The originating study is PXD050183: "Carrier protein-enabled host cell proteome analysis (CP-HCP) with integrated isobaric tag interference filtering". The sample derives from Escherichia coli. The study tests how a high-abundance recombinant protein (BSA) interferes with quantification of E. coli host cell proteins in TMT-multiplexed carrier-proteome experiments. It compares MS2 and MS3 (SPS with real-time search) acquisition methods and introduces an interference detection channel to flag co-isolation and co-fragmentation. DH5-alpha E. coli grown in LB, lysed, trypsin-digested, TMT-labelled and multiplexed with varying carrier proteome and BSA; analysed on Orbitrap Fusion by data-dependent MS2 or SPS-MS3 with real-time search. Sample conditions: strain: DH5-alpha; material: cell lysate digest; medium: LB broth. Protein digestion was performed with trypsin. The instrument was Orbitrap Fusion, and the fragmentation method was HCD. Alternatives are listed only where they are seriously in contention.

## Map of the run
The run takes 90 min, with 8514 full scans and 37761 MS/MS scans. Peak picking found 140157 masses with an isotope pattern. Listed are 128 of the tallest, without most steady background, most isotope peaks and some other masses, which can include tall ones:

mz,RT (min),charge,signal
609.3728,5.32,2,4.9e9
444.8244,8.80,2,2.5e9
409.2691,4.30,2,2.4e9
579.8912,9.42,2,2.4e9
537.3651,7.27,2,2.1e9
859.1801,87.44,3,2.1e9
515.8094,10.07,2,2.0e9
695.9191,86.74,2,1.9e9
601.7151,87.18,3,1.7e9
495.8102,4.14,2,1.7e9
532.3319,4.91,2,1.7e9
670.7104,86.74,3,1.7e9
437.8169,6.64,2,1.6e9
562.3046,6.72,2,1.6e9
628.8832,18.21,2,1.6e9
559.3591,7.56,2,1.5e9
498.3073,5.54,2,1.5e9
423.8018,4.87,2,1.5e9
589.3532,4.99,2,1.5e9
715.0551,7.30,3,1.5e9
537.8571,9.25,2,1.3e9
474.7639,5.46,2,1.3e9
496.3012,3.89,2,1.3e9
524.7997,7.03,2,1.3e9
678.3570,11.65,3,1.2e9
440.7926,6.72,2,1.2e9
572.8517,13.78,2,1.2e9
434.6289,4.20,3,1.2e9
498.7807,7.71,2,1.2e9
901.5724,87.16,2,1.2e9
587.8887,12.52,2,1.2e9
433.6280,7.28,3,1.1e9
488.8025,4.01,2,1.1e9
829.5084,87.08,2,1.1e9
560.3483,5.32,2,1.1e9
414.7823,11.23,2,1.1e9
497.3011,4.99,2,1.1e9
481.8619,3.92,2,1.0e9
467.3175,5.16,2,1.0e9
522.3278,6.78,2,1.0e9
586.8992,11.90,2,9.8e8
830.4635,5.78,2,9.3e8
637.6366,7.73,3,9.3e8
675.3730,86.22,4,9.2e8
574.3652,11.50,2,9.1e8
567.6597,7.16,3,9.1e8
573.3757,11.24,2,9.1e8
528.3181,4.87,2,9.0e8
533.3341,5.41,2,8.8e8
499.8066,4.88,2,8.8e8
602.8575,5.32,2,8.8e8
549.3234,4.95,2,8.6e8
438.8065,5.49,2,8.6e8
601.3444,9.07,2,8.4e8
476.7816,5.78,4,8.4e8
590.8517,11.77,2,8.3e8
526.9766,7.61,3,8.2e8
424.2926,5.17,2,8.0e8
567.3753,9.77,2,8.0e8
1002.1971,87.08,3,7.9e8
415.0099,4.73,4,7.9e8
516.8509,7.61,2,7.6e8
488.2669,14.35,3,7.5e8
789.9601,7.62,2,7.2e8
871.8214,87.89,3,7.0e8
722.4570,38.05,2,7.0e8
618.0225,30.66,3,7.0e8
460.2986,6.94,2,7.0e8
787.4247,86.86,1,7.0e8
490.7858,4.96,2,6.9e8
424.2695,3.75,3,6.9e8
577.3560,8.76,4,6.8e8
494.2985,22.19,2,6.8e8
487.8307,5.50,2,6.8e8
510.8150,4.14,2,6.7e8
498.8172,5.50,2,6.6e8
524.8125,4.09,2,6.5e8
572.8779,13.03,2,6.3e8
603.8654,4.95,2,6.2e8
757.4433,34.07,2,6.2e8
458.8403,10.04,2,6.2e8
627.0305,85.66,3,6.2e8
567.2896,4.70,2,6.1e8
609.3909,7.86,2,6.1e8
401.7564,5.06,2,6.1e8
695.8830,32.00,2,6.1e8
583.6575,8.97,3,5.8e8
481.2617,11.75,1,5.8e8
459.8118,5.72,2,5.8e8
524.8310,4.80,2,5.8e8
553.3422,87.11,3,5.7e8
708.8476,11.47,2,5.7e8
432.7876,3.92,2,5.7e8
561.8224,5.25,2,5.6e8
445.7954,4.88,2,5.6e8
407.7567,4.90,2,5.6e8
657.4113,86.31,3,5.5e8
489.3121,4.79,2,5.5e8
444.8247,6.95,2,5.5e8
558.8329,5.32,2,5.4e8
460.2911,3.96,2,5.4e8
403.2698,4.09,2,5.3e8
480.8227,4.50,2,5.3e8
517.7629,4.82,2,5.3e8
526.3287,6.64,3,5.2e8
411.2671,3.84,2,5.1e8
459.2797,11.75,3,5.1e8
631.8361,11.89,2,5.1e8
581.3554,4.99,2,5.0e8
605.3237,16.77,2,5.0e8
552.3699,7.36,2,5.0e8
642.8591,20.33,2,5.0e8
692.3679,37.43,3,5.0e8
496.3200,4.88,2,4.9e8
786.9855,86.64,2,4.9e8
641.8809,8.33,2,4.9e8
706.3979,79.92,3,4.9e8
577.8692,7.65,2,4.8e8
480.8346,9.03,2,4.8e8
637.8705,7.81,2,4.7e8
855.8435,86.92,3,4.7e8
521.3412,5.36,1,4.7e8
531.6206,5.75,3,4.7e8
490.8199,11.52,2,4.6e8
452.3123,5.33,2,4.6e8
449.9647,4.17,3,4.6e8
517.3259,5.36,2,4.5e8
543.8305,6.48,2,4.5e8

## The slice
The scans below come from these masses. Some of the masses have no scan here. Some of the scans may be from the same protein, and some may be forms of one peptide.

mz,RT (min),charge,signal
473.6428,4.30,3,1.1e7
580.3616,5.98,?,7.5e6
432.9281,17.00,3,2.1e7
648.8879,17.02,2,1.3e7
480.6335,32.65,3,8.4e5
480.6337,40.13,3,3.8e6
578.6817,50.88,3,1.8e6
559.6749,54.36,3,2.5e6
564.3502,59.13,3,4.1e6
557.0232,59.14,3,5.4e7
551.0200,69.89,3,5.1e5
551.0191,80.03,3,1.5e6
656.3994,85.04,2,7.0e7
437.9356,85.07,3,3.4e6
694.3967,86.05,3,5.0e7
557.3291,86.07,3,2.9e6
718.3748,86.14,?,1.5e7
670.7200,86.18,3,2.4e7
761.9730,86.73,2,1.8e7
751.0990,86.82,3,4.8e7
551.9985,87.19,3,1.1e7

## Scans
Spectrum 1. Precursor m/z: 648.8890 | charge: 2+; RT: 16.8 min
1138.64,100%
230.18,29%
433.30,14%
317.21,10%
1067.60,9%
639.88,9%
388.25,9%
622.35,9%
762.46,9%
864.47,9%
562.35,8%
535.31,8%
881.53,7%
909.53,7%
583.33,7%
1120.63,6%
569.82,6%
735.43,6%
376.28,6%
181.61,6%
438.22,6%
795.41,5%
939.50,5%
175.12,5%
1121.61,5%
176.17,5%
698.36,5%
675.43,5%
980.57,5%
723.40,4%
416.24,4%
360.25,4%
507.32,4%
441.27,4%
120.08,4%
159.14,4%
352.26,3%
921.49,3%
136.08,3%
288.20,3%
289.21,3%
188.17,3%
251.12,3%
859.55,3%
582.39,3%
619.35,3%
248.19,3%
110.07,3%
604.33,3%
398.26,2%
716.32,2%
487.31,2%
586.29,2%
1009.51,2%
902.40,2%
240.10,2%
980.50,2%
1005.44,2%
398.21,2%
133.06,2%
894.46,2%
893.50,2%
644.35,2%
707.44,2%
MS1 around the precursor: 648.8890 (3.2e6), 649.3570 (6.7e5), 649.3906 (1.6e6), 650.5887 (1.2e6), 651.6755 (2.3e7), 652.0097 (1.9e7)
Putative peptide: [+229.1629]-SAFSLEGK[+229.1629]
ID confidence: 99%
From: 2-dehydro-3-deoxy-D-gluconate 5-dehydrogenase (kduD, P37769)
Fragment ions:
imm(F): 120.08
a1: 289.21
b1: 317.21
a2: 360.25
y1: 376.28
b2: 388.25
y2: 433.30
a3: 507.32
b3: 535.31
y3: 562.35
b4-18: 604.33
b4: 622.35
p-18^2: 639.88
y4: 675.43
a5: 707.44
b5: 735.43
y5: 762.46
b6: 864.47
a7: 893.50
y6: 909.53
b7: 921.49
y7: 980.57

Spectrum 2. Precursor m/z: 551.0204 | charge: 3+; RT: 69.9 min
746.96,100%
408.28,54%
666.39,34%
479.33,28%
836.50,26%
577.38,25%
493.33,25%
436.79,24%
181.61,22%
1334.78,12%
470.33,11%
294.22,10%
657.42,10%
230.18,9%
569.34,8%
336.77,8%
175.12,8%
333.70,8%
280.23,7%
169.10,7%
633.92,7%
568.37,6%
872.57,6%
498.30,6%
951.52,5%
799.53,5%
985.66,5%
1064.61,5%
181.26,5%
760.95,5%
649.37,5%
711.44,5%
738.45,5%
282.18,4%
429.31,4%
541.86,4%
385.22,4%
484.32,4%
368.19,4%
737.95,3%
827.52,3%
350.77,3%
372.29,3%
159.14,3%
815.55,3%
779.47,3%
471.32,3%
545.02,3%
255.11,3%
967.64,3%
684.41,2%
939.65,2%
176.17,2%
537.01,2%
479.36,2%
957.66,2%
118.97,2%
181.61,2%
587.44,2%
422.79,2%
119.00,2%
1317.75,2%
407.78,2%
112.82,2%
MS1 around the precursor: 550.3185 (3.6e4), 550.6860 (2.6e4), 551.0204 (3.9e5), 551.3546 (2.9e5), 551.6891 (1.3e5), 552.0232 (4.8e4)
Putative peptide: [+229.1629]-K[+229.1629]IDGIPALLD[-18.0106]R
ID confidence: 90%
From: 2-dehydro-3-deoxy-D-gluconate 5-dehydrogenase (kduD, P37769)
Fragment ions:
internal PA: 169.10
y1: 175.12
y2-17: 255.11
b1^2: 294.22
y6^2: 333.70
b2^2: 350.77
y3-17: 368.19
y3: 385.22
b3^2: 408.28
b4^2: 436.79
b5-18^2: 484.32
b5^2: 493.33
y4: 498.30
b6^2: 541.86
p-18^3: 545.02
b7-18^2: 568.37
y5: 569.34
b7^2: 577.38
b1: 587.44
b8^2: 633.92
y6-17: 649.37
y6: 666.39
y7: 779.47
b3: 815.55
y8: 836.50
b4: 872.57
y9: 951.52
a5: 957.66
b5-18: 967.64
b5: 985.66
y10: 1064.61

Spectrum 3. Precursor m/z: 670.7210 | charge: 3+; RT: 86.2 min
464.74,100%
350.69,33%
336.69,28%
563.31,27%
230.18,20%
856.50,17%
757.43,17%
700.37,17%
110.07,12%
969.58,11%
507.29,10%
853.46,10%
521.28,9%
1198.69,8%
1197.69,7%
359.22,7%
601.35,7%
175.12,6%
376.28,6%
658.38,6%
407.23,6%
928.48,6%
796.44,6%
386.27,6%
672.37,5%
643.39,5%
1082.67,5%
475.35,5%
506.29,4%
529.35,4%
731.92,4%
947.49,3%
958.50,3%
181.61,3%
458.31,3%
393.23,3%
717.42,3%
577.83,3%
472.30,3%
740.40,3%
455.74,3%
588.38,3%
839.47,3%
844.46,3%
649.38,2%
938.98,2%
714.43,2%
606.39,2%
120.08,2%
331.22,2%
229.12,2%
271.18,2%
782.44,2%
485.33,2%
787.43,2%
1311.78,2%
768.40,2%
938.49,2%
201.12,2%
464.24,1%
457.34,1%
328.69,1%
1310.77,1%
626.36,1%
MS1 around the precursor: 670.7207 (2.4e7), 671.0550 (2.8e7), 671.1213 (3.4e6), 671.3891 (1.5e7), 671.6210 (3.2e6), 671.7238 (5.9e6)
Putative peptide: [+229.1629]-EFGHIDILVNNAGLIR
ID confidence: 99%
From: 2-dehydro-3-deoxy-D-gluconate 5-dehydrogenase (kduD, P37769)
Fragment ions:
imm(H): 110.07
imm(F): 120.08
y1: 175.12
internal ID-28: 201.12
internal ID: 229.12
y2-17: 271.18
a1: 331.22
b4^2: 350.69
b1: 359.22
b5^2: 407.23
b6-18^2: 455.74
y4: 458.31
b6^2: 464.74
b2: 506.29
b7^2: 521.28
y5: 529.35
b3: 563.31
b8^2: 577.83
y6-17: 626.36
y6: 643.39
a4: 672.37
b4: 700.37
y7-17: 740.40
y7: 757.43
b12-17^2: 768.40
b13-18^2: 796.44
y8-17: 839.47
b14-17^2: 853.46
y8: 856.50
b6: 928.48
y9: 969.58
y10: 1082.67
y11: 1197.69
y11 M+1: 1198.69
y12: 1310.77
y12 M+1: 1311.78

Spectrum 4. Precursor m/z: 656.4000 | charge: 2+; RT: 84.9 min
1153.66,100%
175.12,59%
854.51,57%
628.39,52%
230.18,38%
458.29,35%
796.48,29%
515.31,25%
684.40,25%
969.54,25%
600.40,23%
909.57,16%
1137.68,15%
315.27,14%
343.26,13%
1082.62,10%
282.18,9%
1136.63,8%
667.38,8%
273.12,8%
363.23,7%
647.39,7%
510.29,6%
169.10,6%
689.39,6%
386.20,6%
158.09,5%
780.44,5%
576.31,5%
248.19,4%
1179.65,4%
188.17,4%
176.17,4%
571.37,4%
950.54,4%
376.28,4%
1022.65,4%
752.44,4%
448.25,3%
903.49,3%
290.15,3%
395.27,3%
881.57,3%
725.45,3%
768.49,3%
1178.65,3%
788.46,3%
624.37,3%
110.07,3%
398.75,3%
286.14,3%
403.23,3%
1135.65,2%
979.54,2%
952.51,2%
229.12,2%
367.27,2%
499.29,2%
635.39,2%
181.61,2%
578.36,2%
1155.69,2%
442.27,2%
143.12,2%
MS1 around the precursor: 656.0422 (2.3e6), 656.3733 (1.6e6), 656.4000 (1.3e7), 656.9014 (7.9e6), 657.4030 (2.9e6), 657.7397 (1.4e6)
Putative peptide: [+229.1629]-IDGIPALLDR
ID confidence: 99%
From: 2-dehydro-3-deoxy-D-gluconate 5-dehydrogenase (kduD, P37769)
Fragment ions:
y1-17: 158.09
internal PA: 169.10
y1: 175.12
internal LD: 229.12
y2-17: 273.12
internal IPA: 282.18
internal DGI: 286.14
y2: 290.15
b1: 343.26
y3-17: 386.20
internal IPAL: 395.27
y3: 403.23
b2: 458.29
y4-17: 499.29
internal PALLD: 510.29
b3: 515.31
a4: 600.40
b4: 628.39
p-18^2: 647.39
y6-17: 667.38
y6: 684.40
b5: 725.45
a6: 768.49
b6: 796.48
y8: 854.51
a7: 881.57
b7: 909.57
y9-17: 952.51
y9: 969.54
b8: 1022.65
b9: 1137.68

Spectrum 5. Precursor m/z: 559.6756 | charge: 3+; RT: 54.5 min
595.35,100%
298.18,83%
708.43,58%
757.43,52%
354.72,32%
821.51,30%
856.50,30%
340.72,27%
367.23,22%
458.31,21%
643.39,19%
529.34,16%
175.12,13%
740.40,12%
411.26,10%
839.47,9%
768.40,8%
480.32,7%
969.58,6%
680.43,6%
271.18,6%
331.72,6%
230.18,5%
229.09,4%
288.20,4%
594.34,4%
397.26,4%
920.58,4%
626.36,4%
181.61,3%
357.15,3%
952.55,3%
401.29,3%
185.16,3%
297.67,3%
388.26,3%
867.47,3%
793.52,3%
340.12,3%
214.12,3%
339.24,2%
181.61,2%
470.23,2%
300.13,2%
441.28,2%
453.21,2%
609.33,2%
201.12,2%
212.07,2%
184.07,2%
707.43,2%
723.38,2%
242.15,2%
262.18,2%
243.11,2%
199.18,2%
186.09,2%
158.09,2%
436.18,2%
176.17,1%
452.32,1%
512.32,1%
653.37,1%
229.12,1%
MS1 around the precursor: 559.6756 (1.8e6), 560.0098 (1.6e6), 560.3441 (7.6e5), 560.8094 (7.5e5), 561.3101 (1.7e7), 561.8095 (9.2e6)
Relative to scan 3, this peptide measures about 333.14 Da lighter. Recurring here: scan 3's y1, y4, y5, y6, y7, y8 and y9. Shifted by that mass, divided by the ion's charge: scan 3's b4 to 367.23 (b1 here), b6 to 595.35 (b3 here), b6^2 to 298.18 (b3^2 here), b7^2 to 354.72 (b4^2 here), b8^2 to 411.26 (b5^2 here).
Putative peptide: [+229.1629]-HIDILVNNAGLIR
ID confidence: 99%
From: 2-dehydro-3-deoxy-D-gluconate 5-dehydrogenase (kduD, P37769)
Fragment ions:
y1-17: 158.09
y1: 175.12
internal NA: 186.09
internal ID-28: 201.12
internal VN: 214.12
internal NN: 229.09
internal ID: 229.12
internal AGL: 242.15
internal NAG: 243.11
y2-17: 271.18
y2: 288.20
b3^2: 298.18
internal NNA: 300.13
a1: 339.24
b4^2: 354.72
internal NNAG: 357.15
b1: 367.23
y3: 401.29
b5^2: 411.26
y4-17: 441.28
a2: 452.32
y4: 458.31
b2: 480.32
y5-17: 512.32
y5: 529.34
b3: 595.35
y6-17: 626.36
y6: 643.39
a4: 680.43
b4: 708.43
y7-17: 740.40
y7: 757.43
a5: 793.52
b5: 821.51
y8-17: 839.47
y8: 856.50
b6: 920.58
y9-17: 952.55
y9: 969.58

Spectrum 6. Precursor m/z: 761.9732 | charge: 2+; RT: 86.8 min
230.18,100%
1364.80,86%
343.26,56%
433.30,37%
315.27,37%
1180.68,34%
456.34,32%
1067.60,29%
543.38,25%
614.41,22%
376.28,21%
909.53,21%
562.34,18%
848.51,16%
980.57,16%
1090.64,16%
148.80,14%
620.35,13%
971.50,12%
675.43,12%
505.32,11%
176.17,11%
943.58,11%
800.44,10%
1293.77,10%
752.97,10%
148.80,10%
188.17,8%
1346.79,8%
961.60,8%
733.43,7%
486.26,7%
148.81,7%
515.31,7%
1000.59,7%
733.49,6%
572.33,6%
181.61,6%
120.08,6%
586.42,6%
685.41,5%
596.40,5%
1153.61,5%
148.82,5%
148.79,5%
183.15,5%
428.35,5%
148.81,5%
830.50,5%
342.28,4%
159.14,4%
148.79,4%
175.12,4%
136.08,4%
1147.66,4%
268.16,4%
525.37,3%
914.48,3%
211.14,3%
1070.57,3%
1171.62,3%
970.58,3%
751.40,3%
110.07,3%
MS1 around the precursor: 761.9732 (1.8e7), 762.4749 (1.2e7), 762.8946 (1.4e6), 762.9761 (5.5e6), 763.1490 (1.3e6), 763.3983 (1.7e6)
Relative to scan 1, this peptide measures about 226.17 Da heavier. Recurring here: scan 1's y1, y2, y3, y4, y6 and y7. Shifted by that mass: scan 1's b1 to 543.38 (b3 here), b2 to 614.41 (b4 here), b4 to 848.51 (b6 here), b5 to 961.60 (b7 here), b6 to 1090.64 (b8 here).
Putative peptide: [+229.1629]-ILSAFSLEGK[+229.1629]
ID confidence: 99%
From: 2-dehydro-3-deoxy-D-gluconate 5-dehydrogenase (kduD, P37769)
Fragment ions:
imm(F): 120.08
a1: 315.27
b1: 343.26
y1: 376.28
a2: 428.35
y2: 433.30
b2: 456.34
b3-18: 525.37
b3: 543.38
y3: 562.34
a4: 586.42
b4-18: 596.40
b4: 614.41
y4: 675.43
p-18^2: 752.97
b6-18: 830.50
b6: 848.51
y6: 909.53
b7-18: 943.58
b7: 961.60
y7: 980.57
y8: 1067.60
b8: 1090.64
b9: 1147.66
y9: 1180.68

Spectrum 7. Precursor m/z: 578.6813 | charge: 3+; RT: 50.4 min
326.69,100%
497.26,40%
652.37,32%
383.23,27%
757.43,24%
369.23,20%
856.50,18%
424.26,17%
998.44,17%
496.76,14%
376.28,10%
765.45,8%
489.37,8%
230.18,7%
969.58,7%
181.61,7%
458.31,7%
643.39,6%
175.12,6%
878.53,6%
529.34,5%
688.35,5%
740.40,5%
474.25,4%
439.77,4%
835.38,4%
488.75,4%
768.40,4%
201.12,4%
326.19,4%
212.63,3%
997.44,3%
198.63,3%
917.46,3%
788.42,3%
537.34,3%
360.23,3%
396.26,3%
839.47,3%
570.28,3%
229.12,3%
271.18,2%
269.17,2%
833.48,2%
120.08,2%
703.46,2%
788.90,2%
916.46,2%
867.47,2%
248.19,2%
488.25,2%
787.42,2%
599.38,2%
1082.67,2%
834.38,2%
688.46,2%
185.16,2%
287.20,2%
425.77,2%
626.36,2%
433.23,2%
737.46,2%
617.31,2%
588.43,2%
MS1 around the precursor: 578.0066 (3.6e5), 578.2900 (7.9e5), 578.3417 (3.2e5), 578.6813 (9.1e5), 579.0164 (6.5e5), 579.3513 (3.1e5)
Against scan 5, the neutral mass is about 57.02 Da heavier. Recurring here: that scan's y1, y4, y5, y6, y7, y8 and y9. Shifted by that mass, divided by the ion's charge: scan 5's b1 to 424.26 (b2 here), b2 to 537.34 (b3 here), b3 to 652.37 (b4 here), b3^2 to 326.69 (b4^2 here), b4 to 765.45 (b5 here).
Putative peptide: [+229.1629]-GHIDILVNNAGLIR
ID confidence: 99%
From: 2-dehydro-3-deoxy-D-gluconate 5-dehydrogenase (kduD, P37769)
Fragment ions:
y1: 175.12
internal ID-28: 201.12
b2^2: 212.63
internal ID: 229.12
b3^2: 269.17
y2-17: 271.18
b1: 287.20
b4^2: 326.69
b5^2: 383.23
a2: 396.26
b2: 424.26
b6^2: 439.77
y4: 458.31
y5: 529.34
b3: 537.34
y6-17: 626.36
y6: 643.39
b4: 652.37
a5: 737.46
y7-17: 740.40
y7: 757.43
b5: 765.45
y8-17: 839.47
y8: 856.50
b6: 878.53
y9: 969.58
y10: 1082.67

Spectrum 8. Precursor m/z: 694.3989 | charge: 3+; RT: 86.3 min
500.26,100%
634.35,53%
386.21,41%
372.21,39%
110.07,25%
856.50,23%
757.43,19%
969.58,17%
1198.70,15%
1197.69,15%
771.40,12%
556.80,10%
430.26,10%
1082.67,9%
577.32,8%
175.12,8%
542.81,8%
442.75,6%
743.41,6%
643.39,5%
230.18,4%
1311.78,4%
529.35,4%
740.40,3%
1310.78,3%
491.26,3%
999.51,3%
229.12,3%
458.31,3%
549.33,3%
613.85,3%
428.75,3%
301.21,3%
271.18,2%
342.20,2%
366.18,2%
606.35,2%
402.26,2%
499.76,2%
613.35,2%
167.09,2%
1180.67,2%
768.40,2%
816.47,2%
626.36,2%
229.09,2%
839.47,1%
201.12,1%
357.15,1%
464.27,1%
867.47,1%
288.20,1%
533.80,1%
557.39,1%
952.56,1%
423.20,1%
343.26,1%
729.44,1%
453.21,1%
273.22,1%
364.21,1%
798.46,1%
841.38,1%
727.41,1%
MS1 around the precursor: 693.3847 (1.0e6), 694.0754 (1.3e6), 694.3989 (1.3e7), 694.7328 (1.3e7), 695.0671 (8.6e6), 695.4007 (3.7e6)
Compared with scan 3, the neutral mass is about 71.03 Da heavier. Recurring here: that scan's y5, y6, y7, y8, y9, y10, y11 and y12. Moved by the same mass, divided by the ion's charge: scan 3's b1 to 430.26 (b2 here), b2 to 577.32 (b3 here), b3 to 634.35 (b4 here), b4 to 771.40 (b5 here), b4^2 to 386.21 (b5^2 here).
Putative peptide: [+229.1629]-AEFGHIDILVNNAGLIR
ID confidence: 99%
From: 2-dehydro-3-deoxy-D-gluconate 5-dehydrogenase (kduD, P37769)
Fragment ions:
imm(H): 110.07
y1: 175.12
internal ID-28: 201.12
internal NN: 229.09
internal ID: 229.12
y2-17: 271.18
y2: 288.20
internal IDI: 342.20
internal NNAG: 357.15
internal HID: 366.18
b5^2: 386.21
a2: 402.26
internal GHID: 423.20
y8^2: 428.75
b2: 430.26
b6^2: 442.75
y4: 458.31
b7-18^2: 491.26
b7^2: 500.26
y5: 529.35
a3: 549.33
b8^2: 556.80
b3: 577.32
b9^2: 613.35
b9^2 M+1: 613.85
y6-17: 626.36
b4: 634.35
y6: 643.39
y7-17: 740.40
y7: 757.43
b12-17^2: 768.40
b5: 771.40
y8-17: 839.47
y8: 856.50
y9-17: 952.56
y9: 969.58
b7: 999.51
y10: 1082.67
y11-17: 1180.67
y11: 1197.69
y11 M+1: 1198.70
y12: 1310.78
y12 M+1: 1311.78

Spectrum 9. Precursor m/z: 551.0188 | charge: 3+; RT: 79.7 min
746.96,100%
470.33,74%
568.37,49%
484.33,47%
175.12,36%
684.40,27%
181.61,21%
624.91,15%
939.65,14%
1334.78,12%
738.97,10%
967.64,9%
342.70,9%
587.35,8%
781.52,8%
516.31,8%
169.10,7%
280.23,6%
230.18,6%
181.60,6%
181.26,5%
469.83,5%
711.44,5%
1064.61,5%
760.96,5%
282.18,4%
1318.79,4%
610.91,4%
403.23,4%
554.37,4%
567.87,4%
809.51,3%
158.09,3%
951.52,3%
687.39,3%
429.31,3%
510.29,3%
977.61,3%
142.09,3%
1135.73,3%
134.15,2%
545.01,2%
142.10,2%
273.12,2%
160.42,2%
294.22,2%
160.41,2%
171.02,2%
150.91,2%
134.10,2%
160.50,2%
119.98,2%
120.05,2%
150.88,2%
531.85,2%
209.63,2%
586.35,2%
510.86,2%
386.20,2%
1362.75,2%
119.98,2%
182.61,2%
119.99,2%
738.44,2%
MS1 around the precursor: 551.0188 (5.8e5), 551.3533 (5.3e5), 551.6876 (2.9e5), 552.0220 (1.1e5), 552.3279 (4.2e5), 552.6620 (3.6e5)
Same precursor as scan 2, but 10 min later. A modification may sit on another residue here, which would move the fragments between the two sites. The peaks in common include that scan's y1, y9 and y10.
Putative peptide: [+229.1629]-K[+229.1629]ID[-18.0106]GIPALLDR
ID confidence: 85%
From: 2-dehydro-3-deoxy-D-gluconate 5-dehydrogenase (kduD, P37769)
Fragment ions:
y1-17: 158.09
internal PA: 169.10
y1: 175.12
y2-17: 273.12
internal IPA: 282.18
y6^2: 342.70
y3-17: 386.20
y3: 403.23
b5^2: 484.33
internal PALLD: 510.29
y4: 516.31
p-18^3: 545.01
b7^2: 568.37
y5: 587.35
b8^2: 624.91
y6: 684.40
b10^2: 738.97
y9: 951.52
b5: 967.64
y10: 1064.61
b7: 1135.73

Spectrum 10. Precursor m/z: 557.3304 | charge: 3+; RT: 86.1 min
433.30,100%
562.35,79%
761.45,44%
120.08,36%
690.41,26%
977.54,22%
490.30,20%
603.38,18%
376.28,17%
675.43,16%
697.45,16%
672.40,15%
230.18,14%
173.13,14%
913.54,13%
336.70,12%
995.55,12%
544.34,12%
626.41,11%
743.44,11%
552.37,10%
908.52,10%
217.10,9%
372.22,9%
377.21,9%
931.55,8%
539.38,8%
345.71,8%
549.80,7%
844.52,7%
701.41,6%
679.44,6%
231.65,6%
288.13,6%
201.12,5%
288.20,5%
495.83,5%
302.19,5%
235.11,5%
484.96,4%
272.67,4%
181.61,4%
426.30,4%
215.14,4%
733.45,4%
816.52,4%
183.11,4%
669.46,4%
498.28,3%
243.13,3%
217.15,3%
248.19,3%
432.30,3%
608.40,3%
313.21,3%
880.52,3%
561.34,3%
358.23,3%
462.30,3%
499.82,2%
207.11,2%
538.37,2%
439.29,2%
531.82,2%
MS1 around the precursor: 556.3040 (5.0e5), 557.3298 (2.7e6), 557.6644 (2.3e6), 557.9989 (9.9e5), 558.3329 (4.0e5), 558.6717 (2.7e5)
Relative to scan 6, the neutral mass is about 147.04 Da heavier. The peaks in common include that scan's y1, y2, y3 and y4. Moved by the same mass: that scan's b1 to 490.30 (b2 here), b2 to 603.38 (b3 here), b3 to 690.41 (b4 here), b4 to 761.45 (b5 here), b6 to 995.55 (b7 here).
Putative peptide: [+229.1629]-M[+15.9949]ILSAFSLEGK[+229.1629]
ID confidence: 99%
From: 2-dehydro-3-deoxy-D-gluconate 5-dehydrogenase (kduD, P37769)
Fragment ions:
imm(F): 120.08
y2^2: 217.15
y3-18^2: 272.67
y1: 376.28
b1: 377.21
b2-64: 426.30
y2: 433.30
a2: 462.30
b2: 490.30
b3-64: 539.38
y3-18: 544.34
y3: 562.35
b3: 603.38
b4-64: 626.41
b4-18: 672.40
y4: 675.43
b4: 690.41
b5-64: 697.45
a5: 733.45
b5-18: 743.44
b5: 761.45
b6-64: 844.52
a6: 880.52
b6: 908.52
b7-64: 931.55
b7-18: 977.54
b7: 995.55

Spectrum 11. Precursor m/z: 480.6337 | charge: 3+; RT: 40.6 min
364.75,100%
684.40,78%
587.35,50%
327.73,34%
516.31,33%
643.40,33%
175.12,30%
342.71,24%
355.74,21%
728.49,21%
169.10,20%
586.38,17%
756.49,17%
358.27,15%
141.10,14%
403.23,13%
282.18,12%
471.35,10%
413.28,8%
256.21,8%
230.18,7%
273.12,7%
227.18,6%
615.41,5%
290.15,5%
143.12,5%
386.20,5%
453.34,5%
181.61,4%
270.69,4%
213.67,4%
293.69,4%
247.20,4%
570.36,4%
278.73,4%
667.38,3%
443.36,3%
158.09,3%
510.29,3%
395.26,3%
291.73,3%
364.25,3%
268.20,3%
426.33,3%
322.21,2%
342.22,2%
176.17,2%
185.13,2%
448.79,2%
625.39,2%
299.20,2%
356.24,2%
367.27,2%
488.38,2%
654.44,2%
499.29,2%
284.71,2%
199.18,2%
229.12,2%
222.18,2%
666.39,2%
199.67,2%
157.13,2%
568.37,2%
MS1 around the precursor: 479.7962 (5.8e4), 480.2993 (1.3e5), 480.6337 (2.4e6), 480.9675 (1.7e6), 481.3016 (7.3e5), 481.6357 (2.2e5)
Against scan 4, the neutral mass is about 128.09 Da heavier. Shared peaks include that scan's y1, y2, y3 and y6. Shifted by that mass: that scan's b2 to 586.38 (b3 here), b3 to 643.40 (b4 here), b4 to 756.49 (b5 here).
Putative peptide: K[+229.1629]IDGIPALLDR
ID confidence: 75%
Lower-ranked matches: [+229.1629]-KIDGIPALLDR (20%)
Same sequence; the site is what is uncertain.
From: 2-dehydro-3-deoxy-D-gluconate 5-dehydrogenase (kduD, P37769)
Fragment ions, taking the likeliest candidate:
internal PA-28: 141.10
internal AL-28: 157.13
y1-17: 158.09
internal PA: 169.10
y1: 175.12
internal AL: 185.13
b2-18^2: 227.18
internal ID: 229.12
y2-17: 273.12
internal IPA: 282.18
y2: 290.15
b3^2: 293.69
b4^2: 322.21
y6^2: 342.71
y3-17: 386.20
internal IPAL: 395.26
y3: 403.23
y4-17: 499.29
internal PALLD: 510.29
y4: 516.31
b3: 586.38
y5: 587.35
b4-18: 625.39
b4: 643.40
y6-18: 666.39
y6-17: 667.38
y6: 684.40
b5: 756.49

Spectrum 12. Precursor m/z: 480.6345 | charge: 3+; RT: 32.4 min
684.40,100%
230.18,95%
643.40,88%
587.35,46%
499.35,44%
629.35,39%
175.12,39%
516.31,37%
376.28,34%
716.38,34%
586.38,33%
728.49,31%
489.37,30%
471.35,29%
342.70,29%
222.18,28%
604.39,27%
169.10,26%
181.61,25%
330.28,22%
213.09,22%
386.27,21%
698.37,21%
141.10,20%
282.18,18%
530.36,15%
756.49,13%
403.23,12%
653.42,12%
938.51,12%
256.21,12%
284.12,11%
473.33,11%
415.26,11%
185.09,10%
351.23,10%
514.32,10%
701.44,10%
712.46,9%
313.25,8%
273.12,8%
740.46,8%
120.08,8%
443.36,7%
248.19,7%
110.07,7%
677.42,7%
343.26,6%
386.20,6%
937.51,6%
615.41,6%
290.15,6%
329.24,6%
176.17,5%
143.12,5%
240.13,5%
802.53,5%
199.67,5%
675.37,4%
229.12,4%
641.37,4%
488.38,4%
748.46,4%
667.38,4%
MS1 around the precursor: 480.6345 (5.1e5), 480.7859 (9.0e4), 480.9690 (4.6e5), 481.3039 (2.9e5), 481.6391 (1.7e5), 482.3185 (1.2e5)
Against scan 4, the neutral mass is about 128.10 Da heavier. Shared peaks include that scan's y1, y2, y3 and y6. Moved by the same mass: that scan's b2 to 586.38 (b3 here), b3 to 643.40 (b4 here), b4 to 756.49 (b5 here).
Putative peptide: K[+229.1629]IDGIPALLDR
ID confidence: 98%
From: 2-dehydro-3-deoxy-D-gluconate 5-dehydrogenase (kduD, P37769)
Fragment ions:
y1: 175.12
y2-17: 273.12
internal IPA: 282.18
y2: 290.15
y6^2: 342.70
y3-17: 386.20
y3: 403.23
y4: 516.31
b3: 586.38
y5: 587.35
b4: 643.40
y6-17: 667.38
y6: 684.40
b5: 756.49

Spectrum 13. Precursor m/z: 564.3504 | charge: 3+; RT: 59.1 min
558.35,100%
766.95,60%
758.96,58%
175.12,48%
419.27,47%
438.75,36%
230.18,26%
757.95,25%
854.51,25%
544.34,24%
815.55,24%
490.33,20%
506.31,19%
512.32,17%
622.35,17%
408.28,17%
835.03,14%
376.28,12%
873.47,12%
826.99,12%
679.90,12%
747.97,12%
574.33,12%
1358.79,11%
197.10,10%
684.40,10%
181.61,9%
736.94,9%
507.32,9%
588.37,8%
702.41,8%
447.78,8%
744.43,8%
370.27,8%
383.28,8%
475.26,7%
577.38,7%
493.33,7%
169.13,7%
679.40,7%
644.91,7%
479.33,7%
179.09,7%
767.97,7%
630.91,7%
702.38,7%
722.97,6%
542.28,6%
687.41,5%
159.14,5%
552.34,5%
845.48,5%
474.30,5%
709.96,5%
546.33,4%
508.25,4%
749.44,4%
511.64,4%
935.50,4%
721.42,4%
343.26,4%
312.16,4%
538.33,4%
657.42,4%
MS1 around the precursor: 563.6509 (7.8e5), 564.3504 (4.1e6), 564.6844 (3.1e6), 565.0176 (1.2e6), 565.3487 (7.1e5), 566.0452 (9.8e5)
Relative to scan 9, the neutral mass is about 39.99 Da heavier. Shared peaks include that scan's y1 and y6. Shifted by that mass, divided by the ion's charge: scan 9's b7^2 to 588.37, b8^2 to 644.91, b10^2 to 758.96.
Putative peptide: [+229.1629]-K[+229.1629]IDGIPALLDR with a sodium ion in place of a proton (+21.982 Da) (unlocalised)
ID confidence: 90%
From: 2-dehydro-3-deoxy-D-gluconate 5-dehydrogenase (kduD, P37769)
Fragment ions:
y1: 175.12
b3^2: 419.27
b4^2: 447.78
b6-17^2: 544.34
p-18^3: 558.35
b7^2: 588.37
b8^2: 644.91
y6: 684.40
b10^2: 758.96
y8: 854.51

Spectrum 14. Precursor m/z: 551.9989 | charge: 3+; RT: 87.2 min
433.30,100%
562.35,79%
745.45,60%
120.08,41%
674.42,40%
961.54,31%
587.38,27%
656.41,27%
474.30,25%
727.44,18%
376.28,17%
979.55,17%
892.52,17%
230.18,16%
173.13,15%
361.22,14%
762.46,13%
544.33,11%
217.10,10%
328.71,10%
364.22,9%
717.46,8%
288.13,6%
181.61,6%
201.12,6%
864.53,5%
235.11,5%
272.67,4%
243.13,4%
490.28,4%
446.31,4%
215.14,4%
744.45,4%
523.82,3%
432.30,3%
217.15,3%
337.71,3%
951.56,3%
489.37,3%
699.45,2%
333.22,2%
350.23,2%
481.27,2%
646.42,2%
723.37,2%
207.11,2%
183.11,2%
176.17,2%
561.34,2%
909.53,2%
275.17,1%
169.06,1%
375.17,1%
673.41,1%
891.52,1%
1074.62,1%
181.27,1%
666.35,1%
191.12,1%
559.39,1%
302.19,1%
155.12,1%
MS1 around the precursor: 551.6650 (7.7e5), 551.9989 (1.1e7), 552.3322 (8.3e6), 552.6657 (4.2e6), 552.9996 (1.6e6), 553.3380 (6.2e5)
Against scan 10, this peptide measures about 15.99 Da lighter. Recurring here: that scan's y1, y2, y2^2 and y3. Moved by the same mass: scan 10's b1 to 361.22, b2 to 474.30, b3 to 587.38, b4 to 674.42, b5 to 745.45.
Putative peptide: [+229.1629]-MILSAFSLEGK[+229.1629]
ID confidence: 99%
From: 2-dehydro-3-deoxy-D-gluconate 5-dehydrogenase (kduD, P37769)
Fragment ions:
imm(F): 120.08
y2^2: 217.15
y3-18^2: 272.67
a1: 333.22
b1: 361.22
y1: 376.28
y2: 433.30
a2: 446.31
b2: 474.30
y3-18: 544.33
a3: 559.39
y3: 562.35
b3: 587.38
a4: 646.42
b4-18: 656.41
b4: 674.42
a5: 717.46
b5-18: 727.44
y5-18: 744.45
b5: 745.45
y5: 762.46
a6: 864.53
y6-18: 891.52
b6: 892.52
y6: 909.53
a7: 951.56
b7-18: 961.54
b7: 979.55
b8-18: 1074.62

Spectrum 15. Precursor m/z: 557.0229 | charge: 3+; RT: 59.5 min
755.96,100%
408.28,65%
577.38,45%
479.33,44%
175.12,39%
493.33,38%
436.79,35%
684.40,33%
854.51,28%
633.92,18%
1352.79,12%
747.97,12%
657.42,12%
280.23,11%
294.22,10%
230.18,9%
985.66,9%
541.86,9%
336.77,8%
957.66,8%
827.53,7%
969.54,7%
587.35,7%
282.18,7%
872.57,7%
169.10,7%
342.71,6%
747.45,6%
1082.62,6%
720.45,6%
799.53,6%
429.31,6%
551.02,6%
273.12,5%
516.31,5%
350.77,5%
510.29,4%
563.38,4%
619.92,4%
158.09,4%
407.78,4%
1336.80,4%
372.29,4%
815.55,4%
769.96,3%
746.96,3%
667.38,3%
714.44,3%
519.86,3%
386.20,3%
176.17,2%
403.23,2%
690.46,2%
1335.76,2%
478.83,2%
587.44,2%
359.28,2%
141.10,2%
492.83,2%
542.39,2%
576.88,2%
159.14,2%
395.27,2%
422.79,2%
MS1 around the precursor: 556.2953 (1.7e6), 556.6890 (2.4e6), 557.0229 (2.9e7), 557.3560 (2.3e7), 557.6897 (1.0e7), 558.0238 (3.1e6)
Compared with scan 12, this peptide measures about 229.17 Da heavier. The peaks in common include scan 12's y1, y3, y4, y5, y6 and y6^2. Shifted by that mass: that scan's b3 to 815.55, b4 to 872.57, b5 to 985.66.
Putative peptide: [+229.1629]-K[+229.1629]IDGIPALLDR
ID confidence: 99%
From: 2-dehydro-3-deoxy-D-gluconate 5-dehydrogenase (kduD, P37769)
Fragment ions:
internal PA-28: 141.10
y1-17: 158.09
internal PA: 169.10
y1: 175.12
y2-17: 273.12
b1^2: 294.22
y6^2: 342.71
b2^2: 350.77
y3-17: 386.20
y3: 403.23
b3^2: 408.28
b4^2: 436.79
b5^2: 493.33
y4: 516.31
b6^2: 541.86
p-18^3: 551.02
b7^2: 577.38
y5: 587.35
b1: 587.44
b8^2: 633.92
y6-17: 667.38
y6: 684.40
b9^2: 690.46
b10^2: 747.97
b3: 815.55
y8: 854.51
b4: 872.57
a5: 957.66
y9: 969.54
b5: 985.66
y10: 1082.62

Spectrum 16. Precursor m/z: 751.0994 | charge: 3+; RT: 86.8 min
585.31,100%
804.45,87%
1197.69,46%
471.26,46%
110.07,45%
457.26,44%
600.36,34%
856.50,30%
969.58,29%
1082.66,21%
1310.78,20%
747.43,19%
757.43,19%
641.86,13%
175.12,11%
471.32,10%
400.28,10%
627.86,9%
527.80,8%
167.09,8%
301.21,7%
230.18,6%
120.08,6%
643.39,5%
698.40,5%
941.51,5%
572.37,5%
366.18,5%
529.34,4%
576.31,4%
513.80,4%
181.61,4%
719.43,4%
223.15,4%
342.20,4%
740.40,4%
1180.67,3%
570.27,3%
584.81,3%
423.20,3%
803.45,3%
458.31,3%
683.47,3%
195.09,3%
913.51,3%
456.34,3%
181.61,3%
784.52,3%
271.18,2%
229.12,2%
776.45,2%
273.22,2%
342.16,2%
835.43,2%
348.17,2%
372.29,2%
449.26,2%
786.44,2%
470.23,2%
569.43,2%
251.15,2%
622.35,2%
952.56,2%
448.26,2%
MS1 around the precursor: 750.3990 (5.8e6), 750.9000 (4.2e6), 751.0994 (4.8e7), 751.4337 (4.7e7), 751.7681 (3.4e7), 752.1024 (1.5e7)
Relative to scan 8, the neutral mass is about 170.10 Da heavier. Recurring here: that scan's y5, y6, y7, y8, y9, y10, y11 and y12. Moved by the same mass, divided by the ion's charge: that scan's b2 to 600.36 (b4 here), b3 to 747.43 (b5 here), b4 to 804.45 (b6 here), b5 to 941.51 (b7 here), b5^2 to 471.26 (b7^2 here).
Putative peptide: [+229.1629]-AVAEFGHIDILVNNAGLIR
ID confidence: 99%
From: 2-dehydro-3-deoxy-D-gluconate 5-dehydrogenase (kduD, P37769)
Fragment ions:
imm(H): 110.07
imm(F): 120.08
internal GH-28: 167.09
y1: 175.12
internal GH: 195.09
internal HI-28: 223.15
internal ID: 229.12
internal HI: 251.15
y2-17: 271.18
b1: 301.21
internal FGH: 342.16
internal IDI: 342.20
internal HID: 366.18
a2: 372.29
b2: 400.28
internal GHID: 423.20
y4: 458.31
b7^2: 471.26
b3: 471.32
b8^2: 527.80
y5: 529.34
a4: 572.37
b9-18^2: 576.31
b9^2: 585.31
b4: 600.36
b10^2: 641.86
y6: 643.39
b11^2: 698.40
a5: 719.43
y7-17: 740.40
b5: 747.43
y7: 757.43
a6: 776.45
b6-18: 786.44
b6: 804.45
y8: 856.50
a7: 913.51
b7: 941.51
y9-17: 952.56
y9: 969.58
y10: 1082.66
y11-17: 1180.67
y11: 1197.69
y12: 1310.78

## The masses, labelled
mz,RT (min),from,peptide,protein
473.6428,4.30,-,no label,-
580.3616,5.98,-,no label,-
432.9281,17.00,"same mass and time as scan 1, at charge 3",[+229.1629]-SAFSLEGK[+229.1629],kduD
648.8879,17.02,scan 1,[+229.1629]-SAFSLEGK[+229.1629],kduD
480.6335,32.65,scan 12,K[+229.1629]IDGIPALLDR,kduD
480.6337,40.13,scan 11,K[+229.1629]IDGIPALLDR (site uncertain),kduD
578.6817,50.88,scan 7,[+229.1629]-GHIDILVNNAGLIR,kduD
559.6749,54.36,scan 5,[+229.1629]-HIDILVNNAGLIR,kduD
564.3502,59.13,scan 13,"[+229.1629]-K[+229.1629]IDGIPALLDR and a sodium ion in place of a proton (+21.982 Da), position not fixed by the fragments",kduD
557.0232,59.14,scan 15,[+229.1629]-K[+229.1629]IDGIPALLDR,kduD
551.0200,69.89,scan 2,[+229.1629]-K[+229.1629]IDGIPALLD[-18.0106]R,kduD
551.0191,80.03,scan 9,[+229.1629]-K[+229.1629]ID[-18.0106]GIPALLDR,kduD
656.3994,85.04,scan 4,[+229.1629]-IDGIPALLDR,kduD
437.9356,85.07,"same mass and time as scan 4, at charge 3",[+229.1629]-IDGIPALLDR,kduD
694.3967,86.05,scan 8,[+229.1629]-AEFGHIDILVNNAGLIR,kduD
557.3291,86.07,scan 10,[+229.1629]-M[+15.9949]ILSAFSLEGK[+229.1629],kduD
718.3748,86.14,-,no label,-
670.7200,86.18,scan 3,[+229.1629]-EFGHIDILVNNAGLIR,kduD
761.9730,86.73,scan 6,[+229.1629]-ILSAFSLEGK[+229.1629],kduD
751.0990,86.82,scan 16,[+229.1629]-AVAEFGHIDILVNNAGLIR,kduD
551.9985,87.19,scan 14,[+229.1629]-MILSAFSLEGK[+229.1629],kduD

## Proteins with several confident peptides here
- Scans 1, 2, 3, 4, 5, 6, 7, 8, 9, 10, 11, 12, 13, 14, 15 and 16: 10 peptides of 2-dehydro-3-deoxy-D-gluconate 5-dehydrogenase (kduD, P37769). These scans cover residues 1-11 and 68-97 of its 253 residues.